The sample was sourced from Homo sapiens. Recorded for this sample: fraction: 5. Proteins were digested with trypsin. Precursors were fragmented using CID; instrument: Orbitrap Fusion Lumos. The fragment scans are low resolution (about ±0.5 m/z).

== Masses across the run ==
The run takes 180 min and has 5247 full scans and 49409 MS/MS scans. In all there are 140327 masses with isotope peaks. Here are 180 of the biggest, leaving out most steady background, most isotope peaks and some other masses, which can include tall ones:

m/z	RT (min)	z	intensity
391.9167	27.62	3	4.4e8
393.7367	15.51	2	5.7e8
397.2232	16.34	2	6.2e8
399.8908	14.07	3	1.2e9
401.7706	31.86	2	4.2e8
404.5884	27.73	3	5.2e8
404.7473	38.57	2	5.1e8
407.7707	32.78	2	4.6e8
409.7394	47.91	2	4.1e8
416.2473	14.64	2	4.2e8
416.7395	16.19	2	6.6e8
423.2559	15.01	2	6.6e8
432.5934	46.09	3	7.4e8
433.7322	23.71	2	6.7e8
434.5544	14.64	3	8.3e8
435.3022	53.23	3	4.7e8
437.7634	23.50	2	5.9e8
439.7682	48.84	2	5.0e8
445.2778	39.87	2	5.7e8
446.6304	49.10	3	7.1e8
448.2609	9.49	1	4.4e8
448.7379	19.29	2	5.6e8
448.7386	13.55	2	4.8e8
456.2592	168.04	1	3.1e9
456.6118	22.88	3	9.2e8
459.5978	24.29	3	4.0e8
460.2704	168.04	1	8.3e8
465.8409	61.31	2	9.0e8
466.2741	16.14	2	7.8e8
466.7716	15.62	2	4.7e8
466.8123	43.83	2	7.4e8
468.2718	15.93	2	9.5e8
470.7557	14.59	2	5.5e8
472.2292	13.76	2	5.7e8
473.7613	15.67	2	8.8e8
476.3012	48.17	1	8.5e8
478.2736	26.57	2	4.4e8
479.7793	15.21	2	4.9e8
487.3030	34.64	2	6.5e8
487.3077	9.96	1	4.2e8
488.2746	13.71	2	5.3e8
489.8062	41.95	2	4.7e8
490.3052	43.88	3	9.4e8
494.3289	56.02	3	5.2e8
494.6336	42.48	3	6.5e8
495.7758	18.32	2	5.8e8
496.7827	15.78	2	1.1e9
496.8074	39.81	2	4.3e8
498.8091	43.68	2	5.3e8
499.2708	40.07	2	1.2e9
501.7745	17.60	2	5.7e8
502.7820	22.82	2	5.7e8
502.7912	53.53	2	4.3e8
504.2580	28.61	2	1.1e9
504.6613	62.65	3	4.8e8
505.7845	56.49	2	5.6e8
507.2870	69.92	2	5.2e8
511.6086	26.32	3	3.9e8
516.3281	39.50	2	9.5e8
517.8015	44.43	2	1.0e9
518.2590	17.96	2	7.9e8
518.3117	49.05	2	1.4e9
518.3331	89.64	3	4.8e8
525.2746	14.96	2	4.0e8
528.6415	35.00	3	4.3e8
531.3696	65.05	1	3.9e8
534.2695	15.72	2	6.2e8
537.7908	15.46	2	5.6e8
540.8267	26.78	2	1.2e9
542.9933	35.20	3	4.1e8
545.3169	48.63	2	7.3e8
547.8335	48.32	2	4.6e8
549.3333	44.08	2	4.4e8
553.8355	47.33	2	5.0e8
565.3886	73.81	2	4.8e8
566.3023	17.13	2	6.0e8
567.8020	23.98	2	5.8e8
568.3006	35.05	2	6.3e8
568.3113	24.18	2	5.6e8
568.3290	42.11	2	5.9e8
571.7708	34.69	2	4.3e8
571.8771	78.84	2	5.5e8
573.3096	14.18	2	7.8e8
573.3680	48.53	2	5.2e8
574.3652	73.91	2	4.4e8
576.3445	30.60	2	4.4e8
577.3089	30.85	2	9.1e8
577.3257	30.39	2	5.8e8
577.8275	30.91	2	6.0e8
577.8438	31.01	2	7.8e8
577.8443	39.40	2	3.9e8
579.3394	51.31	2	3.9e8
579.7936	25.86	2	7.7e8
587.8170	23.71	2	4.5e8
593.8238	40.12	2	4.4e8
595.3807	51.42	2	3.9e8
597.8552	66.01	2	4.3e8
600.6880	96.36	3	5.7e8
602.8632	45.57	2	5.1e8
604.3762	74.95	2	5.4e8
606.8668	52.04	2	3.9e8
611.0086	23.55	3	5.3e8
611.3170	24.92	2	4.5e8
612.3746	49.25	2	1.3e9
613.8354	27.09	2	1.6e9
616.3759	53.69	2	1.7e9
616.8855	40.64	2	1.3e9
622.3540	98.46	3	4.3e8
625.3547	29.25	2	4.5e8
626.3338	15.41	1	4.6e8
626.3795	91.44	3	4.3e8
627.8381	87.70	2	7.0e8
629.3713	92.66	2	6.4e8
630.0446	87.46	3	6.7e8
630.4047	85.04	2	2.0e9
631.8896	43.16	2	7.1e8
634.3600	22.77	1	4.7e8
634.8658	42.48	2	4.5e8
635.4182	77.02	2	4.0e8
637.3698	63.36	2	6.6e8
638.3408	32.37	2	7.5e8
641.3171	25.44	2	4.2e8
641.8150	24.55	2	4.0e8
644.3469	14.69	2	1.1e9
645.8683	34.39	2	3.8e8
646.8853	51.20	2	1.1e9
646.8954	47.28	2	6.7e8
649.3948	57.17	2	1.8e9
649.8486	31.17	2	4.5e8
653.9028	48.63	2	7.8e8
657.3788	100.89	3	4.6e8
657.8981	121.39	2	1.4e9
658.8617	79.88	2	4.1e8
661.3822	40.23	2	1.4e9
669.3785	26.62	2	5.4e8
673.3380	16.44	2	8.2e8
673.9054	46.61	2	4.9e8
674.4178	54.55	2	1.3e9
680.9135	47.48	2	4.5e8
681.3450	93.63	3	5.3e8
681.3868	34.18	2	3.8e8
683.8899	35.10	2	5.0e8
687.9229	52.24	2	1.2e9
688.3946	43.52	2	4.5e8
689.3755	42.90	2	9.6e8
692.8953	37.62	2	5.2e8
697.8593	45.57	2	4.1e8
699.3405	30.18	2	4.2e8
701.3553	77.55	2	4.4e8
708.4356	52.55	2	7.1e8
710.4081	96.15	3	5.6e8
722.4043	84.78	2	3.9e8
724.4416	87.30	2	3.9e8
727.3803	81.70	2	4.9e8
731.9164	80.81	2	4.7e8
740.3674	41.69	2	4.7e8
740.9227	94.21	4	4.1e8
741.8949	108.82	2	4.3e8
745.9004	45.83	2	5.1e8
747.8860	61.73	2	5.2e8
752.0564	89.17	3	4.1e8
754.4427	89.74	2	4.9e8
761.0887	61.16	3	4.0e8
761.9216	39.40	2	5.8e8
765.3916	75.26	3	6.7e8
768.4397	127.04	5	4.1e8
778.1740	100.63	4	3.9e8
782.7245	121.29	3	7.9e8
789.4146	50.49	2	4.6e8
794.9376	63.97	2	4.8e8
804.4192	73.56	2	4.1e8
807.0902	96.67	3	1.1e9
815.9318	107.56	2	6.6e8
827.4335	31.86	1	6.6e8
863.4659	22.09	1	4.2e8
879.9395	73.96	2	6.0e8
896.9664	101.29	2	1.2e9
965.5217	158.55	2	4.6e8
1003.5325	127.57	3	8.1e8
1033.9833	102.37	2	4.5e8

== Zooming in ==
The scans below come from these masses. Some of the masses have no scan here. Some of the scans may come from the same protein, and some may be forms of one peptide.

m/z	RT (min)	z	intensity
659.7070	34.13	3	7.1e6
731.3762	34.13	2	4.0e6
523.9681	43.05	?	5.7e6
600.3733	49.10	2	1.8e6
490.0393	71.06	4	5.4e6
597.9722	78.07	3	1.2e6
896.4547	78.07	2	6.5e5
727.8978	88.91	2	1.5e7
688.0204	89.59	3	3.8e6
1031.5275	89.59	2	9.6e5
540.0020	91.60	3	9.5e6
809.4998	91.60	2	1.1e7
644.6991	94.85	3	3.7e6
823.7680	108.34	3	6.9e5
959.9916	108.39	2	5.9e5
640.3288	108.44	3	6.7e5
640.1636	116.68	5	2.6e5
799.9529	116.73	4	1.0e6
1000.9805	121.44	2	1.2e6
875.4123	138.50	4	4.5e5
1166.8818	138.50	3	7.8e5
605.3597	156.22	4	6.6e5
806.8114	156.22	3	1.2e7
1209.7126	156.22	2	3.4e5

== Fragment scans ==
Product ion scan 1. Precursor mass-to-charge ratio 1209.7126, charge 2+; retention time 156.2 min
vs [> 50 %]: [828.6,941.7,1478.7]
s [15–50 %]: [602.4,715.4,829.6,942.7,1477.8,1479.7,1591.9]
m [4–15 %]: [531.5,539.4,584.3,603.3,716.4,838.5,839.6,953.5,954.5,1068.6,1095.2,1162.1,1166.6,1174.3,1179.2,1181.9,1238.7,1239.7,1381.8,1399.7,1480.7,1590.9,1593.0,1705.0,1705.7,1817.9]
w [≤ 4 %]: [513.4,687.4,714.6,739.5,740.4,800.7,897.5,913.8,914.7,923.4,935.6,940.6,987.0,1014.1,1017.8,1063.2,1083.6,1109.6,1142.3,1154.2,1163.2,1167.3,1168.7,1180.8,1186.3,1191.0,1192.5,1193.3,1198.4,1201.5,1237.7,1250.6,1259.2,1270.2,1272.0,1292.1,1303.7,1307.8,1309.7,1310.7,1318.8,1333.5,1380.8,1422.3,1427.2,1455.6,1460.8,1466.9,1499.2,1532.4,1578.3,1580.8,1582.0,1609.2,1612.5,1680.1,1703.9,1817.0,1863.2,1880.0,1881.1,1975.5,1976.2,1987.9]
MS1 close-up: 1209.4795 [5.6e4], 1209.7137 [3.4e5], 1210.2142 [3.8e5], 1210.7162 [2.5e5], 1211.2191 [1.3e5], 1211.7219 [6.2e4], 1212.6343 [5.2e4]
Call: (tmt)-TLSALLLPAAGLDDVSLPVAPR - high, 99%
Protein: Ras GTPase-activating-like protein IQGAP3 (IQGAP3, Q86VI3)
Fragment annotation: {"513.4": "b3-18", "531.5": "b3", "539.4": "y5", "584.3": "b4-18", "602.4": "b4", "603.3": "b4 M+1", "687.4": "a5", "715.4": "b5", "716.4": "b5 M+1", "739.5": "y7", "800.7": "a6", "828.6": "b6", "829.6": "b6 M+1", "838.5": "y8", "941.7": "b7", "942.7": "b7 M+1", "953.5": "y9", "1068.6": "y10", "1180.8": "b10", "1237.7": "b11", "1238.7": "y12", "1309.7": "y13", "1380.8": "y14", "1460.8": "y15-17", "1477.8": "y15", "1580.8": "b14", "1582.0": "b14 M+1", "1590.9": "y16", "1680.1": "b15", "1880.0": "b17", "1881.1": "b17 M+1"}

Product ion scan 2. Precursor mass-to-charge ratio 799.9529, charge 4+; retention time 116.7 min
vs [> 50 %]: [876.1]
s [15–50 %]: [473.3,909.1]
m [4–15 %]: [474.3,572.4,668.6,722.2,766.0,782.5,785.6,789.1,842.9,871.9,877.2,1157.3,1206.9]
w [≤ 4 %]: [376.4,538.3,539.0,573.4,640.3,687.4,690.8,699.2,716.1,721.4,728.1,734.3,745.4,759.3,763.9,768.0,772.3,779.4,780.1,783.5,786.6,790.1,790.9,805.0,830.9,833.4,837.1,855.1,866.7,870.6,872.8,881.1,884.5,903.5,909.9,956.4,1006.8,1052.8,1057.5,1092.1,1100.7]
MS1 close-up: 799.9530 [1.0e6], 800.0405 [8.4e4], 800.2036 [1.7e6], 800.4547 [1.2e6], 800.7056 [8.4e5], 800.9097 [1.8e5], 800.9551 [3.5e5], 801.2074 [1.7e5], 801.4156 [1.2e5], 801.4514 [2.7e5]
Call: (tmt)-LPDYK(tmt)PYPM(ox)YPATTSLVNVVPK(tmt) - high, 99%
Protein: Cyclin-dependent kinase 5 (CDK5, Q00535)
Fragment annotation: {"376.4": "y1", "473.3": "y2", "474.3": "y2 M+1", "572.4": "y3", "573.4": "y3 M+1", "668.6": "b7^2", "785.6": "y5", "786.6": "y5 M+1", "884.5": "y6", "909.1": "b20^3", "1006.8": "b13^2", "1157.3": "b16^2", "1206.9": "b17^2"}

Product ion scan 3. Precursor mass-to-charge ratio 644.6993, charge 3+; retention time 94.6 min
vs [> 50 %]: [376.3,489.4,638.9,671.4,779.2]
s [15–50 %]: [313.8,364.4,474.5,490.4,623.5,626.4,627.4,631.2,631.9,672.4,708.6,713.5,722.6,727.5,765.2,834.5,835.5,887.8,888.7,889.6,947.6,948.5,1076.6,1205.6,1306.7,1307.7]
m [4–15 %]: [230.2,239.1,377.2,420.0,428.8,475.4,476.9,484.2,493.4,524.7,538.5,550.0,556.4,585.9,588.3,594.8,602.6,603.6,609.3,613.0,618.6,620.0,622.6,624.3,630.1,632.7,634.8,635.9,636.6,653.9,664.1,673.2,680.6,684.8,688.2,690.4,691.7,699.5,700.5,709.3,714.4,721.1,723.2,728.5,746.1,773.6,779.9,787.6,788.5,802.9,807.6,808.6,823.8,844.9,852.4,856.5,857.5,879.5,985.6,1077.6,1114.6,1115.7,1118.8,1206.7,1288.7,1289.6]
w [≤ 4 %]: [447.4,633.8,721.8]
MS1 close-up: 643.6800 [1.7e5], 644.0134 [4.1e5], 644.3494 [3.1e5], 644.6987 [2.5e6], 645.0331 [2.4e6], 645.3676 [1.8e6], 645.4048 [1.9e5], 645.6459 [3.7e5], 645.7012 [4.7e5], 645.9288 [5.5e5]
Call: (tmt)-VLNDYLEETHLK(tmt) - high, 99%
Protein: Ras GTPase-activating-like protein IQGAP3 (IQGAP3, Q86VI3)
Fragment annotation: {"313.8": "y3^2", "364.4": "y4^2", "376.3": "y1", "377.2": "y1 M+1", "474.5": "b6^2", "489.4": "y2", "490.4": "y2 M+1", "493.4": "y6^2", "550.0": "y7^2", "556.4": "b3", "626.4": "y3", "631.2": "y8^2", "638.9": "precursor-18^3", "653.9": "b9^2", "671.4": "b4", "672.4": "b4 M+1", "713.5": "b10-18^2", "722.6": "b10^2", "727.5": "y4", "728.5": "y4 M+1", "746.1": "y10^2", "779.2": "b11^2", "802.9": "y11^2", "834.5": "b5", "835.5": "b5 M+1", "856.5": "y5", "947.6": "b6", "948.5": "b6 M+1", "985.6": "y6", "1076.6": "b7", "1077.6": "b7 M+1", "1205.6": "b8", "1206.7": "b8 M+1", "1288.7": "b9-18", "1306.7": "b9", "1307.7": "b9 M+1"}

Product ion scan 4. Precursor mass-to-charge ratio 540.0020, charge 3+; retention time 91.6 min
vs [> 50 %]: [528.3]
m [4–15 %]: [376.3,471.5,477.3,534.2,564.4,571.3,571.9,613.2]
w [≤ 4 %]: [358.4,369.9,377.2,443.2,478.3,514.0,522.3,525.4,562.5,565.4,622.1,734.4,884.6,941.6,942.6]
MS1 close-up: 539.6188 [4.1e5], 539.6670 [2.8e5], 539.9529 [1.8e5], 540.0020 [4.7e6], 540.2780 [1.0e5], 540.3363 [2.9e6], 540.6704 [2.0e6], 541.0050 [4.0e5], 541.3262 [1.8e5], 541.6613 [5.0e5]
Call: (tmt)-LQATLQGLSTK(tmt) - high, 99%
Protein: Ras GTPase-activating-like protein IQGAP3 (IQGAP3, Q86VI3)
Fragment annotation: {"376.3": "y1", "377.2": "y1 M+1", "477.3": "y2", "478.3": "y2 M+1", "528.3": "b8^2", "534.2": "precursor-18^3", "564.4": "y3", "571.3": "b9^2", "613.2": "b10-18^2", "622.1": "b10^2", "734.4": "y5", "884.6": "b6", "941.6": "b7", "942.6": "b7 M+1"}

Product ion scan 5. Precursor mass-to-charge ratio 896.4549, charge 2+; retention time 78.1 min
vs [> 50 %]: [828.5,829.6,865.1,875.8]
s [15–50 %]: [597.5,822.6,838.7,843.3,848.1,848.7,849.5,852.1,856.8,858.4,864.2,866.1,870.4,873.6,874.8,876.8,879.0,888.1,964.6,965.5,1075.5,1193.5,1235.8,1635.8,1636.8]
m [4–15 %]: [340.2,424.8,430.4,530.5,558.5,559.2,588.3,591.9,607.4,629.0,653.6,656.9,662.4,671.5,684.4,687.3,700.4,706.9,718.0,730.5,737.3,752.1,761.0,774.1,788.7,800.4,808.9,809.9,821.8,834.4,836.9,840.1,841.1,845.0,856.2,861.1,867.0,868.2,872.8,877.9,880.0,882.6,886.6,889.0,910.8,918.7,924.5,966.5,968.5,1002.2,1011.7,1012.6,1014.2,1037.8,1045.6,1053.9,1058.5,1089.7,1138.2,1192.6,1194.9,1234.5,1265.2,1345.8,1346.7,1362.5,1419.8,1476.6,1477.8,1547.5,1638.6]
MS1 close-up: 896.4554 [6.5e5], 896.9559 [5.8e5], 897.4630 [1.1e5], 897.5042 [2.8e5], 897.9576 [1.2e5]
Call: (tmt)-SLQC(cam)MDNNLLQAR - fairly high, 90%
Protein: Zinc finger protein 106 (ZNF106, Q9H2Y7)
Fragment annotation: {"430.4": "b2", "530.5": "a3", "558.5": "b3", "700.4": "b4-18", "828.5": "y7", "849.5": "b5", "964.6": "b6", "1192.6": "b8", "1234.5": "y10", "1345.8": "y11-17", "1362.5": "y11"}

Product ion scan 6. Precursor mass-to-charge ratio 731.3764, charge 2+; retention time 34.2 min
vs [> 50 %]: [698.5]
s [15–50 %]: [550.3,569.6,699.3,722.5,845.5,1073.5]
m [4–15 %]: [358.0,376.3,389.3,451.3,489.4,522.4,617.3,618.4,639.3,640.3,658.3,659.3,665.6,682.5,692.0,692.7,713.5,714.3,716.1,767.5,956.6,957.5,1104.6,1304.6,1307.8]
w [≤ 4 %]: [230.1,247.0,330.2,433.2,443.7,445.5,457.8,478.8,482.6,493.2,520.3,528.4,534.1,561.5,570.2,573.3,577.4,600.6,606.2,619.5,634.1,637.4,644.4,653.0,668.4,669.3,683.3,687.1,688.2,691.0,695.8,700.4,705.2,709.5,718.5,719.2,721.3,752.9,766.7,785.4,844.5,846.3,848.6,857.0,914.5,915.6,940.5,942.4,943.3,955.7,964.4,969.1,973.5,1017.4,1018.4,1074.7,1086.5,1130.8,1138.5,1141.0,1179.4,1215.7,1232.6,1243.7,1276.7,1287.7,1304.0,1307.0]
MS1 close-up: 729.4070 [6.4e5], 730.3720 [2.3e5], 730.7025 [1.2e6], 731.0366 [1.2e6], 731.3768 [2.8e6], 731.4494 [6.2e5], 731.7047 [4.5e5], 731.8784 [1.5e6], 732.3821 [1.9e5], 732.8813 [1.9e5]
Call: (tmt)-QSGDNLNDTLR - low, 50%
Protein: Zinc finger protein 106 (ZNF106, Q9H2Y7), if the peptide is right
Fragment annotation: {"389.3": "y3", "617.3": "b4", "722.5": "precursor-18^2", "845.5": "y7", "1073.5": "b8", "1074.7": "b8 M+1", "1086.5": "y10-18", "1104.6": "y10", "1287.7": "b10"}

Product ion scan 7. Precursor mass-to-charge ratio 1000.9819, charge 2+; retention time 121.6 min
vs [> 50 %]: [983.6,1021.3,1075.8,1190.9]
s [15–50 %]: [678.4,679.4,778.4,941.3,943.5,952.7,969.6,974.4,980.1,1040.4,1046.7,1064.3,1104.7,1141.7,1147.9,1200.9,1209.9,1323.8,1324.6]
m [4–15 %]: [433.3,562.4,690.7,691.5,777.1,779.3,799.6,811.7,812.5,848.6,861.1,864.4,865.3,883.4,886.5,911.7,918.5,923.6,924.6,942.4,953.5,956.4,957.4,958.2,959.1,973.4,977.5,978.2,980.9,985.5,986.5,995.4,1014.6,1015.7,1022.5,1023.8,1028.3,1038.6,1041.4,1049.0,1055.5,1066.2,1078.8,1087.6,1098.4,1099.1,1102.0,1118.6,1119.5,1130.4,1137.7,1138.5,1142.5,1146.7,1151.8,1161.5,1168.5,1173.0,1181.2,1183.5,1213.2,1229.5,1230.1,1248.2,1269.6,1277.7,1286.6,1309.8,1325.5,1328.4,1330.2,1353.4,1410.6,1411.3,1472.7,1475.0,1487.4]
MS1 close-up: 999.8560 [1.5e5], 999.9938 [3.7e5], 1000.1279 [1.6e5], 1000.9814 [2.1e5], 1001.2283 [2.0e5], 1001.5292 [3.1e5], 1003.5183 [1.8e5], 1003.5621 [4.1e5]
Call: (tmt)-DFADWYLEQLNSDR - fairly high, 90%
Protein: Ras GTPase-activating-like protein IQGAP3 (IQGAP3, Q86VI3)
Fragment annotation: {"678.4": "b4", "679.4": "b4 M+1", "864.4": "b5", "974.4": "y8", "1137.7": "y9", "1138.5": "y9 M+1", "1269.6": "b8", "1323.8": "y10"}

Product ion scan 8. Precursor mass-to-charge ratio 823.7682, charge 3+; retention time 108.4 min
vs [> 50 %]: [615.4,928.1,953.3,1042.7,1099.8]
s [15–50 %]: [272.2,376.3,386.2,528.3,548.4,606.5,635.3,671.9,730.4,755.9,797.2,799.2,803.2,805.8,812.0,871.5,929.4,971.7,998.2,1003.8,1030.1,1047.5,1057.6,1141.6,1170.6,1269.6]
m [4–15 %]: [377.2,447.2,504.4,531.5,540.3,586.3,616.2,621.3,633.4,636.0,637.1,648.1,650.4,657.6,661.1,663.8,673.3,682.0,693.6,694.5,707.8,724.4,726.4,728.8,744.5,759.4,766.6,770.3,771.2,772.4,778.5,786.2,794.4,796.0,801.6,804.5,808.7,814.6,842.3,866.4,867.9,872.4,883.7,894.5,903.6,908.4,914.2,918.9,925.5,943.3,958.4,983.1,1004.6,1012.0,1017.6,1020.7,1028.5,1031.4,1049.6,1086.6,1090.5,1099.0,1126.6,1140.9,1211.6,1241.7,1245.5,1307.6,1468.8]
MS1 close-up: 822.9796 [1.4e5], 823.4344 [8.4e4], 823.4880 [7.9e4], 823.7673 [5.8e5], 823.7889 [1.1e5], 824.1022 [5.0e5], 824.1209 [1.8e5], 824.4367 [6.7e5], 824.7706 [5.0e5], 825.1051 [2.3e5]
Call: (tmt)-NASEVPMVLVGTQDAISAANPR - high, 99%
Protein: Arf-GAP with GTPase, ANK repeat and PH domain-containing protein 3 (AGAP3, Q96P47)
Fragment annotation: {"272.2": "y2", "386.2": "y3", "528.3": "y5", "615.4": "y6", "616.2": "y6 M+1", "650.4": "y13^2", "663.8": "b11^2", "730.4": "b5", "778.5": "b13^2", "871.5": "b15^2", "928.1": "b16^2", "971.7": "b17^2", "998.2": "b18-18^2", "1028.5": "y20^2", "1042.7": "b19^2 or y10", "1057.6": "b8", "1090.5": "b20-18^2", "1099.8": "b20^2", "1170.6": "b9", "1241.7": "a10", "1269.6": "b10"}

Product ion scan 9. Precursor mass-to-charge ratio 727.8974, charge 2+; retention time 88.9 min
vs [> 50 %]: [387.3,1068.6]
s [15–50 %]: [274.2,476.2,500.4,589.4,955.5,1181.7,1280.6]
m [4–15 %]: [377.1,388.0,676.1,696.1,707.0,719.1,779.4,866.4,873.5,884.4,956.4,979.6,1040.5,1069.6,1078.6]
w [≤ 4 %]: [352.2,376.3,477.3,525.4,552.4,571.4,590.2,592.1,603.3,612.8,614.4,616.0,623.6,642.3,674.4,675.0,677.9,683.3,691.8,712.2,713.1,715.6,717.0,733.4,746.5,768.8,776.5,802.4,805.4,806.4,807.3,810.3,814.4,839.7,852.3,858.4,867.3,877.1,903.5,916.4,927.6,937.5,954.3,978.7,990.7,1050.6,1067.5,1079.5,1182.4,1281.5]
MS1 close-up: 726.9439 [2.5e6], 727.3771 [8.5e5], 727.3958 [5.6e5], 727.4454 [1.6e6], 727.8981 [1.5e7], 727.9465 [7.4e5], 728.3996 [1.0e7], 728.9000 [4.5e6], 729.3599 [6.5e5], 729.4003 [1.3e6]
Call: (tmt)-M(ox)VLSGC(triox)AIIVR - fairly high, 90%
Protein: Staphylococcal nuclease domain-containing protein 1 (SND1, Q7KZF4)
Fragment annotation: {"274.2": "y2", "377.1": "b1", "387.3": "y3", "476.2": "b2", "477.3": "b2 M+1", "500.4": "y4", "589.4": "b3", "590.2": "b3 M+1", "719.1": "precursor-18^2", "733.4": "b5", "779.4": "y7", "866.4": "y8", "867.3": "y8 M+1", "884.4": "b6", "955.5": "b7", "956.4": "b7 M+1", "979.6": "y9", "1040.5": "a8", "1068.6": "b8", "1069.6": "b8 M+1", "1078.6": "y10", "1079.5": "y10 M+1", "1181.7": "b9", "1280.6": "b10", "1281.5": "b10 M+1"}

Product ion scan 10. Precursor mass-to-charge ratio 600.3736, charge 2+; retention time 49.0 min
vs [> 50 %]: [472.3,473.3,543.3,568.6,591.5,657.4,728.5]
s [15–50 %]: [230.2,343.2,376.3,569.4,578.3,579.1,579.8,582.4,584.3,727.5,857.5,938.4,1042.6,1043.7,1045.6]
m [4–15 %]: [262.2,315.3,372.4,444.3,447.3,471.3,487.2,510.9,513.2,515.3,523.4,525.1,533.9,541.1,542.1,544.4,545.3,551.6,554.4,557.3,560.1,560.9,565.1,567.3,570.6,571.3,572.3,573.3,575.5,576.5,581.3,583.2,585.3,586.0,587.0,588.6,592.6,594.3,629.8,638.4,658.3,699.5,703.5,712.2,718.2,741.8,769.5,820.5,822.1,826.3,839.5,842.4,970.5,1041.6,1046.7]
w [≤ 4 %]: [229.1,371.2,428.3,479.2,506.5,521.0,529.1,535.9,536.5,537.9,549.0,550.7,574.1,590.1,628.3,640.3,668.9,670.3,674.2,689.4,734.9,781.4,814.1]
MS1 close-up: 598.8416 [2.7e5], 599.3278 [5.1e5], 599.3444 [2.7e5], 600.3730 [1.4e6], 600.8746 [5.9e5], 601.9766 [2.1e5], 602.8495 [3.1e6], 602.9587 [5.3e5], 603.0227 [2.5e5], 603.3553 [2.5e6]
Call: (tmt)-LEAPSPK(tmt) - high, 99%
Protein: PDZ domain-containing protein 8 (PDZD8, Q8NEN9)
Fragment annotation: {"315.3": "a1", "343.2": "b1", "376.3": "y1", "444.3": "a2", "472.3": "b2", "515.3": "a3", "543.3": "b3", "544.4": "b3 M+1", "591.5": "precursor-18^2", "657.4": "y4", "658.3": "y4 M+1", "699.5": "a5", "727.5": "b5", "728.5": "y5", "839.5": "y6-18", "857.5": "y6"}

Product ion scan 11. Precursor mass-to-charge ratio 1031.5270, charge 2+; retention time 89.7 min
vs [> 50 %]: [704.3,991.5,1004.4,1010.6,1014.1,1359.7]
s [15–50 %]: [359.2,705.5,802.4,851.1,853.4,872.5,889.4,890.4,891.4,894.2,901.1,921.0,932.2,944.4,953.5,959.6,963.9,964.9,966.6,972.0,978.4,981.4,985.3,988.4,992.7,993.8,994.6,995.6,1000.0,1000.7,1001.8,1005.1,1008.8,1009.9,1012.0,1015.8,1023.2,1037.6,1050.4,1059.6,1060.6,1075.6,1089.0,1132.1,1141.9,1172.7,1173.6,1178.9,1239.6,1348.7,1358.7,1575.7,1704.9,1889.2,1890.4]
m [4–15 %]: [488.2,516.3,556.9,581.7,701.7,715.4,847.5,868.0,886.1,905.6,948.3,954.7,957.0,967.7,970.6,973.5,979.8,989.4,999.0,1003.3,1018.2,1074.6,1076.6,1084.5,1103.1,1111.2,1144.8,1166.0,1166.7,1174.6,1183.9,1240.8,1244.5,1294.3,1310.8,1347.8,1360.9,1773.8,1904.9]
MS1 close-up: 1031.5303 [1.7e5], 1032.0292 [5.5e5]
Call: (tmt)-EELNSSVAIADTALEDR - high, 99%
Protein: S1 RNA-binding domain-containing protein 1 (SRBD1, Q8N5C6)
Fragment annotation: {"359.2": "b1", "488.2": "b2", "704.3": "y6", "715.4": "b4", "802.4": "b5", "889.4": "b6", "890.4": "y8", "988.4": "b7", "989.4": "b7 M+1", "1059.6": "b8", "1060.6": "b8 M+1", "1074.6": "y10", "1172.7": "b9", "1173.6": "y11", "1174.6": "y11 M+1", "1347.8": "y13", "1358.7": "b11"}

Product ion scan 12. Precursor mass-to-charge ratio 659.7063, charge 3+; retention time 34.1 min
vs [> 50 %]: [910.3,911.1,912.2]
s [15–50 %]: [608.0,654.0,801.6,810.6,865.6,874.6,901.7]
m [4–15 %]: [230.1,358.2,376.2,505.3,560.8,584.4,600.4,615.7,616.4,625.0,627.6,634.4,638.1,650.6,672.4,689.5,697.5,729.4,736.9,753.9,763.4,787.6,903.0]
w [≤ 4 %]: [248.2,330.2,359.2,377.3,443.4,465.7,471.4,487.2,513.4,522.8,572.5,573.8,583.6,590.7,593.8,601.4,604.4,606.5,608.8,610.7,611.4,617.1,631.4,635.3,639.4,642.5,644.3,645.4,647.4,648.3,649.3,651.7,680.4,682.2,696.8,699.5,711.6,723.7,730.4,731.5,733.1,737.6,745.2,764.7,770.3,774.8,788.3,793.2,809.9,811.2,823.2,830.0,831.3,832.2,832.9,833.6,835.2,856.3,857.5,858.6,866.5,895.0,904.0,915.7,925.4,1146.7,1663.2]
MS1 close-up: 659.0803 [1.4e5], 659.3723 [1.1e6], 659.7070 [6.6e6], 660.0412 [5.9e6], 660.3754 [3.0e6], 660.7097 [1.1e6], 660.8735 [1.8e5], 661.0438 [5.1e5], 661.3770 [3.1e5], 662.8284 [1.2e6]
Call: (tmt)-QIEEQK(tmt)EEEK(tmt) - high, 99%
Protein: Centriole and centriolar satellite protein OFD1 (OFD1, O75665)
Fragment annotation: {"330.2": "a1", "358.2": "b1", "359.2": "b1 M+1", "376.2": "y1", "377.3": "y1 M+1", "443.4": "a2", "471.4": "b2", "505.3": "y2", "560.8": "y5^2", "572.5": "a3", "600.4": "b3", "601.4": "b3 M+1", "608.0": "b6^2", "625.0": "y6^2", "634.4": "y3", "635.3": "y3 M+1", "654.0": "precursor-18^3", "672.4": "b7^2", "680.4": "y7-18^2", "689.5": "y7^2", "729.4": "b4", "730.4": "b4 M+1", "736.9": "b8^2", "753.9": "y8^2", "763.4": "y4", "801.6": "b9^2 or y9-18^2", "810.6": "y9^2", "857.5": "b5", "858.6": "b5 M+1"}

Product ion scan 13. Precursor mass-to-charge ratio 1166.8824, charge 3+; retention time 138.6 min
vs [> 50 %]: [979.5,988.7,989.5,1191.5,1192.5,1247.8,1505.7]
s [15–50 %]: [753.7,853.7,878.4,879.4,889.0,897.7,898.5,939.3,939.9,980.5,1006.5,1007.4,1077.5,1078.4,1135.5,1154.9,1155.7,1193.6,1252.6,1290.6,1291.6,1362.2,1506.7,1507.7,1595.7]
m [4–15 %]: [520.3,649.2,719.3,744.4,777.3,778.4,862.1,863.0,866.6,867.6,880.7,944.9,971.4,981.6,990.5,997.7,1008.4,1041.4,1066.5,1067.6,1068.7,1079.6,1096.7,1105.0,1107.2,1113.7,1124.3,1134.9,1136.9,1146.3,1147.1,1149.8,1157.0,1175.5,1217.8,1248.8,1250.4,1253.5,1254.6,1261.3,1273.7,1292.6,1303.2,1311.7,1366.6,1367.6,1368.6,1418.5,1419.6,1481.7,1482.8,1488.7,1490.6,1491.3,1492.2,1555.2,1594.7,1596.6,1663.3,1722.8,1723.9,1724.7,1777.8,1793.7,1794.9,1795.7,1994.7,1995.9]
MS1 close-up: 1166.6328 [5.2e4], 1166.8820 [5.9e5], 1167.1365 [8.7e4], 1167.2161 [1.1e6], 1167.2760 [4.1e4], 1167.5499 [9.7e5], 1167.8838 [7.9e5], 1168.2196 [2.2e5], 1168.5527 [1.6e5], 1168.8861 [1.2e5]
Call: (tmt)-GMGEDFLSWNDLQATVSQVNAQTQEETDR - high, 99%
Protein: Ras GTPase-activating-like protein IQGAP3 (IQGAP3, Q86VI3)
Fragment annotation: {"520.3": "y4", "649.2": "y5", "719.3": "b5", "777.3": "y6", "853.7": "y15^2", "878.4": "y7", "889.0": "y16^2", "897.7": "b14^2", "979.5": "b7", "980.5": "b7 M+1", "988.7": "b16-18^2", "997.7": "b16^2", "1006.5": "y8", "1007.4": "y8 M+1", "1041.4": "b17^2", "1066.5": "b8", "1077.5": "y9", "1078.4": "y9 M+1", "1105.0": "b18^2", "1124.3": "y20^2", "1154.9": "b19^2", "1191.5": "y10", "1192.5": "y10 M+1", "1252.6": "b9", "1253.5": "b9 M+1", "1290.6": "y11", "1291.6": "y11 M+1", "1366.6": "b10", "1418.5": "y12", "1419.6": "y12 M+1", "1481.7": "b11", "1482.8": "b11 M+1", "1488.7": "y13-17", "1490.6": "b25^2", "1505.7": "y13", "1506.7": "y13 M+1", "1594.7": "b12", "1722.8": "b13"}

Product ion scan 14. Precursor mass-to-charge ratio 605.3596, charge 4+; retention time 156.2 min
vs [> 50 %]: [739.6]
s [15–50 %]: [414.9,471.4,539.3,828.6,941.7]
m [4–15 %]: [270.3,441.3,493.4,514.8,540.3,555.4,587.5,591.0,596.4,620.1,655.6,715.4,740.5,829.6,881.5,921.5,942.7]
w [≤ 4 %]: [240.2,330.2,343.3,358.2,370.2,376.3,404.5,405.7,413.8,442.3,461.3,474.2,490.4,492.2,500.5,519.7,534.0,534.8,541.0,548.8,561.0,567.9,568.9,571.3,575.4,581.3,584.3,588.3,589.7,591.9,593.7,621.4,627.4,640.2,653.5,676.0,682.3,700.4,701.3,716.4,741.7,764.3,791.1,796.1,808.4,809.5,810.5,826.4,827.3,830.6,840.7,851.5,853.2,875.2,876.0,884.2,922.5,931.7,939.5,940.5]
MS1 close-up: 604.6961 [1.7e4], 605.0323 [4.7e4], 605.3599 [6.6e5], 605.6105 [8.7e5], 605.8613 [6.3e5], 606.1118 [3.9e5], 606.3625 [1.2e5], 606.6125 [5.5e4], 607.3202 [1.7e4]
Same neutral mass as scan 1, in a different charge state and at about the same time. The peaks in common include that scan's b5, b6, b7 and y5.
Call: (tmt)-TLSALLLPAAGLDDVSLPVAPR - high, 99%
Protein: Ras GTPase-activating-like protein IQGAP3 (IQGAP3, Q86VI3)
Fragment annotation: {"270.3": "y5^2", "414.9": "b6^2", "471.4": "b7^2", "539.3": "y5", "540.3": "y5 M+1", "591.0": "b10^2", "655.6": "y13^2", "715.4": "b5", "716.4": "b5 M+1", "739.6": "y7 or y15^2", "796.1": "y16^2", "828.6": "b6", "829.6": "b6 M+1", "840.7": "b15^2", "941.7": "b7", "942.7": "b7 M+1"}

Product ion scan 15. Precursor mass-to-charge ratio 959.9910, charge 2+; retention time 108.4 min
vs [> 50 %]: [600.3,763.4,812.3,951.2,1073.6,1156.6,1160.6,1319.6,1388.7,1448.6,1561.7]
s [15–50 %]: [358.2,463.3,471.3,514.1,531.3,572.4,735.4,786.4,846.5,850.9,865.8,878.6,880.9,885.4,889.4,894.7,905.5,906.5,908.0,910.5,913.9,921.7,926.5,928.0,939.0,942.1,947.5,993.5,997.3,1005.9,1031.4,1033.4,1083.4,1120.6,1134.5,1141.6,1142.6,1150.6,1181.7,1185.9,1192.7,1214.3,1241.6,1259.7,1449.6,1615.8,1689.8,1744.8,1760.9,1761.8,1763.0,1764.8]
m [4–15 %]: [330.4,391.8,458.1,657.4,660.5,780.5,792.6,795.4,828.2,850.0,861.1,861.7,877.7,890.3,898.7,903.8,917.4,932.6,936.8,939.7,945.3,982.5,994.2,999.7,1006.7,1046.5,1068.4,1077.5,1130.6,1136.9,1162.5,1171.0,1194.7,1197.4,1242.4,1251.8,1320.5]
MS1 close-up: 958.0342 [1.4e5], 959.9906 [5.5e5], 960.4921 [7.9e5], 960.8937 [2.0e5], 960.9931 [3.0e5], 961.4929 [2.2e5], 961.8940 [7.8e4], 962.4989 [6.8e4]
Call: (tmt)-QIEYYFSVENLER - high, 99%
Protein: La-related protein 1B (LARP1B, Q659C4)
Fragment annotation: {"358.2": "b1", "471.3": "b2", "531.3": "y4", "572.4": "a3", "600.3": "b3", "660.5": "y5 or y10^2", "735.4": "a4", "763.4": "b4", "846.5": "y7", "926.5": "b5", "951.2": "precursor-18^2", "993.5": "y8", "1073.6": "b6", "1156.6": "y9", "1160.6": "b7", "1241.6": "b8-18", "1242.4": "b8-18 M+1", "1259.7": "b8", "1319.6": "y10", "1320.5": "y10 M+1", "1388.7": "b9", "1448.6": "y11", "1449.6": "y11 M+1", "1561.7": "y12", "1615.8": "b11", "1744.8": "b12"}

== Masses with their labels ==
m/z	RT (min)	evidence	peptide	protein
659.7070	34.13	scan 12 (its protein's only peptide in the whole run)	(tmt)-QIEEQK(tmt)EEEK(tmt)	OFD1 (rests on one peptide)
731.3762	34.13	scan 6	(tmt)-QSGDNLNDTLR (uncertain)	ZNF106, if the peptide is right
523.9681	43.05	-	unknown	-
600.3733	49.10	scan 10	(tmt)-LEAPSPK(tmt)	PDZD8
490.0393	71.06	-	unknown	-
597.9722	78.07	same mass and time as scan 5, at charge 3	(tmt)-SLQC(cam)MDNNLLQAR	ZNF106
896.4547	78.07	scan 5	(tmt)-SLQC(cam)MDNNLLQAR	ZNF106
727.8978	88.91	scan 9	(tmt)-M(ox)VLSGC(triox)AIIVR	SND1
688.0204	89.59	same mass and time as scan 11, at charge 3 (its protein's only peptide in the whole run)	(tmt)-EELNSSVAIADTALEDR	SRBD1 (rests on one peptide)
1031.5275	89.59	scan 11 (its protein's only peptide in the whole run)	(tmt)-EELNSSVAIADTALEDR	SRBD1 (rests on one peptide)
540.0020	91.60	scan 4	(tmt)-LQATLQGLSTK(tmt)	IQGAP3
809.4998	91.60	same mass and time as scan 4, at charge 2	(tmt)-LQATLQGLSTK(tmt)	IQGAP3
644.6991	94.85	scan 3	(tmt)-VLNDYLEETHLK(tmt)	IQGAP3
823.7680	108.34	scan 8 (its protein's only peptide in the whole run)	(tmt)-NASEVPMVLVGTQDAISAANPR	AGAP3 (rests on one peptide)
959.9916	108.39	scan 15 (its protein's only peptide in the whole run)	(tmt)-QIEYYFSVENLER	LARP1B (rests on one peptide)
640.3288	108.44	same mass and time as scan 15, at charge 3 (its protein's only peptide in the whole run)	(tmt)-QIEYYFSVENLER	LARP1B (rests on one peptide)
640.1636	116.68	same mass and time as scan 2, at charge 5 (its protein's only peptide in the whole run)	(tmt)-LPDYK(tmt)PYPM(ox)YPATTSLVNVVPK(tmt)	CDK5 (rests on one peptide)
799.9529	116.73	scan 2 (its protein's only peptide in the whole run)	(tmt)-LPDYK(tmt)PYPM(ox)YPATTSLVNVVPK(tmt)	CDK5 (rests on one peptide)
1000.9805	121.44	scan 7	(tmt)-DFADWYLEQLNSDR	IQGAP3
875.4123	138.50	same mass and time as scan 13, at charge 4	(tmt)-GMGEDFLSWNDLQATVSQVNAQTQEETDR	IQGAP3
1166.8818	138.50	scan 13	(tmt)-GMGEDFLSWNDLQATVSQVNAQTQEETDR	IQGAP3
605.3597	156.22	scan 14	(tmt)-TLSALLLPAAGLDDVSLPVAPR	IQGAP3
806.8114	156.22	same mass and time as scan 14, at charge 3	(tmt)-TLSALLLPAAGLDDVSLPVAPR	IQGAP3
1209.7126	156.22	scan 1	(tmt)-TLSALLLPAAGLDDVSLPVAPR	IQGAP3

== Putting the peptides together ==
- Scans 1, 3, 4, 7, 13 and 14: 5 peptides of Ras GTPase-activating-like protein IQGAP3 (IQGAP3, Q86VI3). These scans cover residues 329-342, 496-524, 543-564, 1234-1245 and 1487-1497 of its 1631 residues.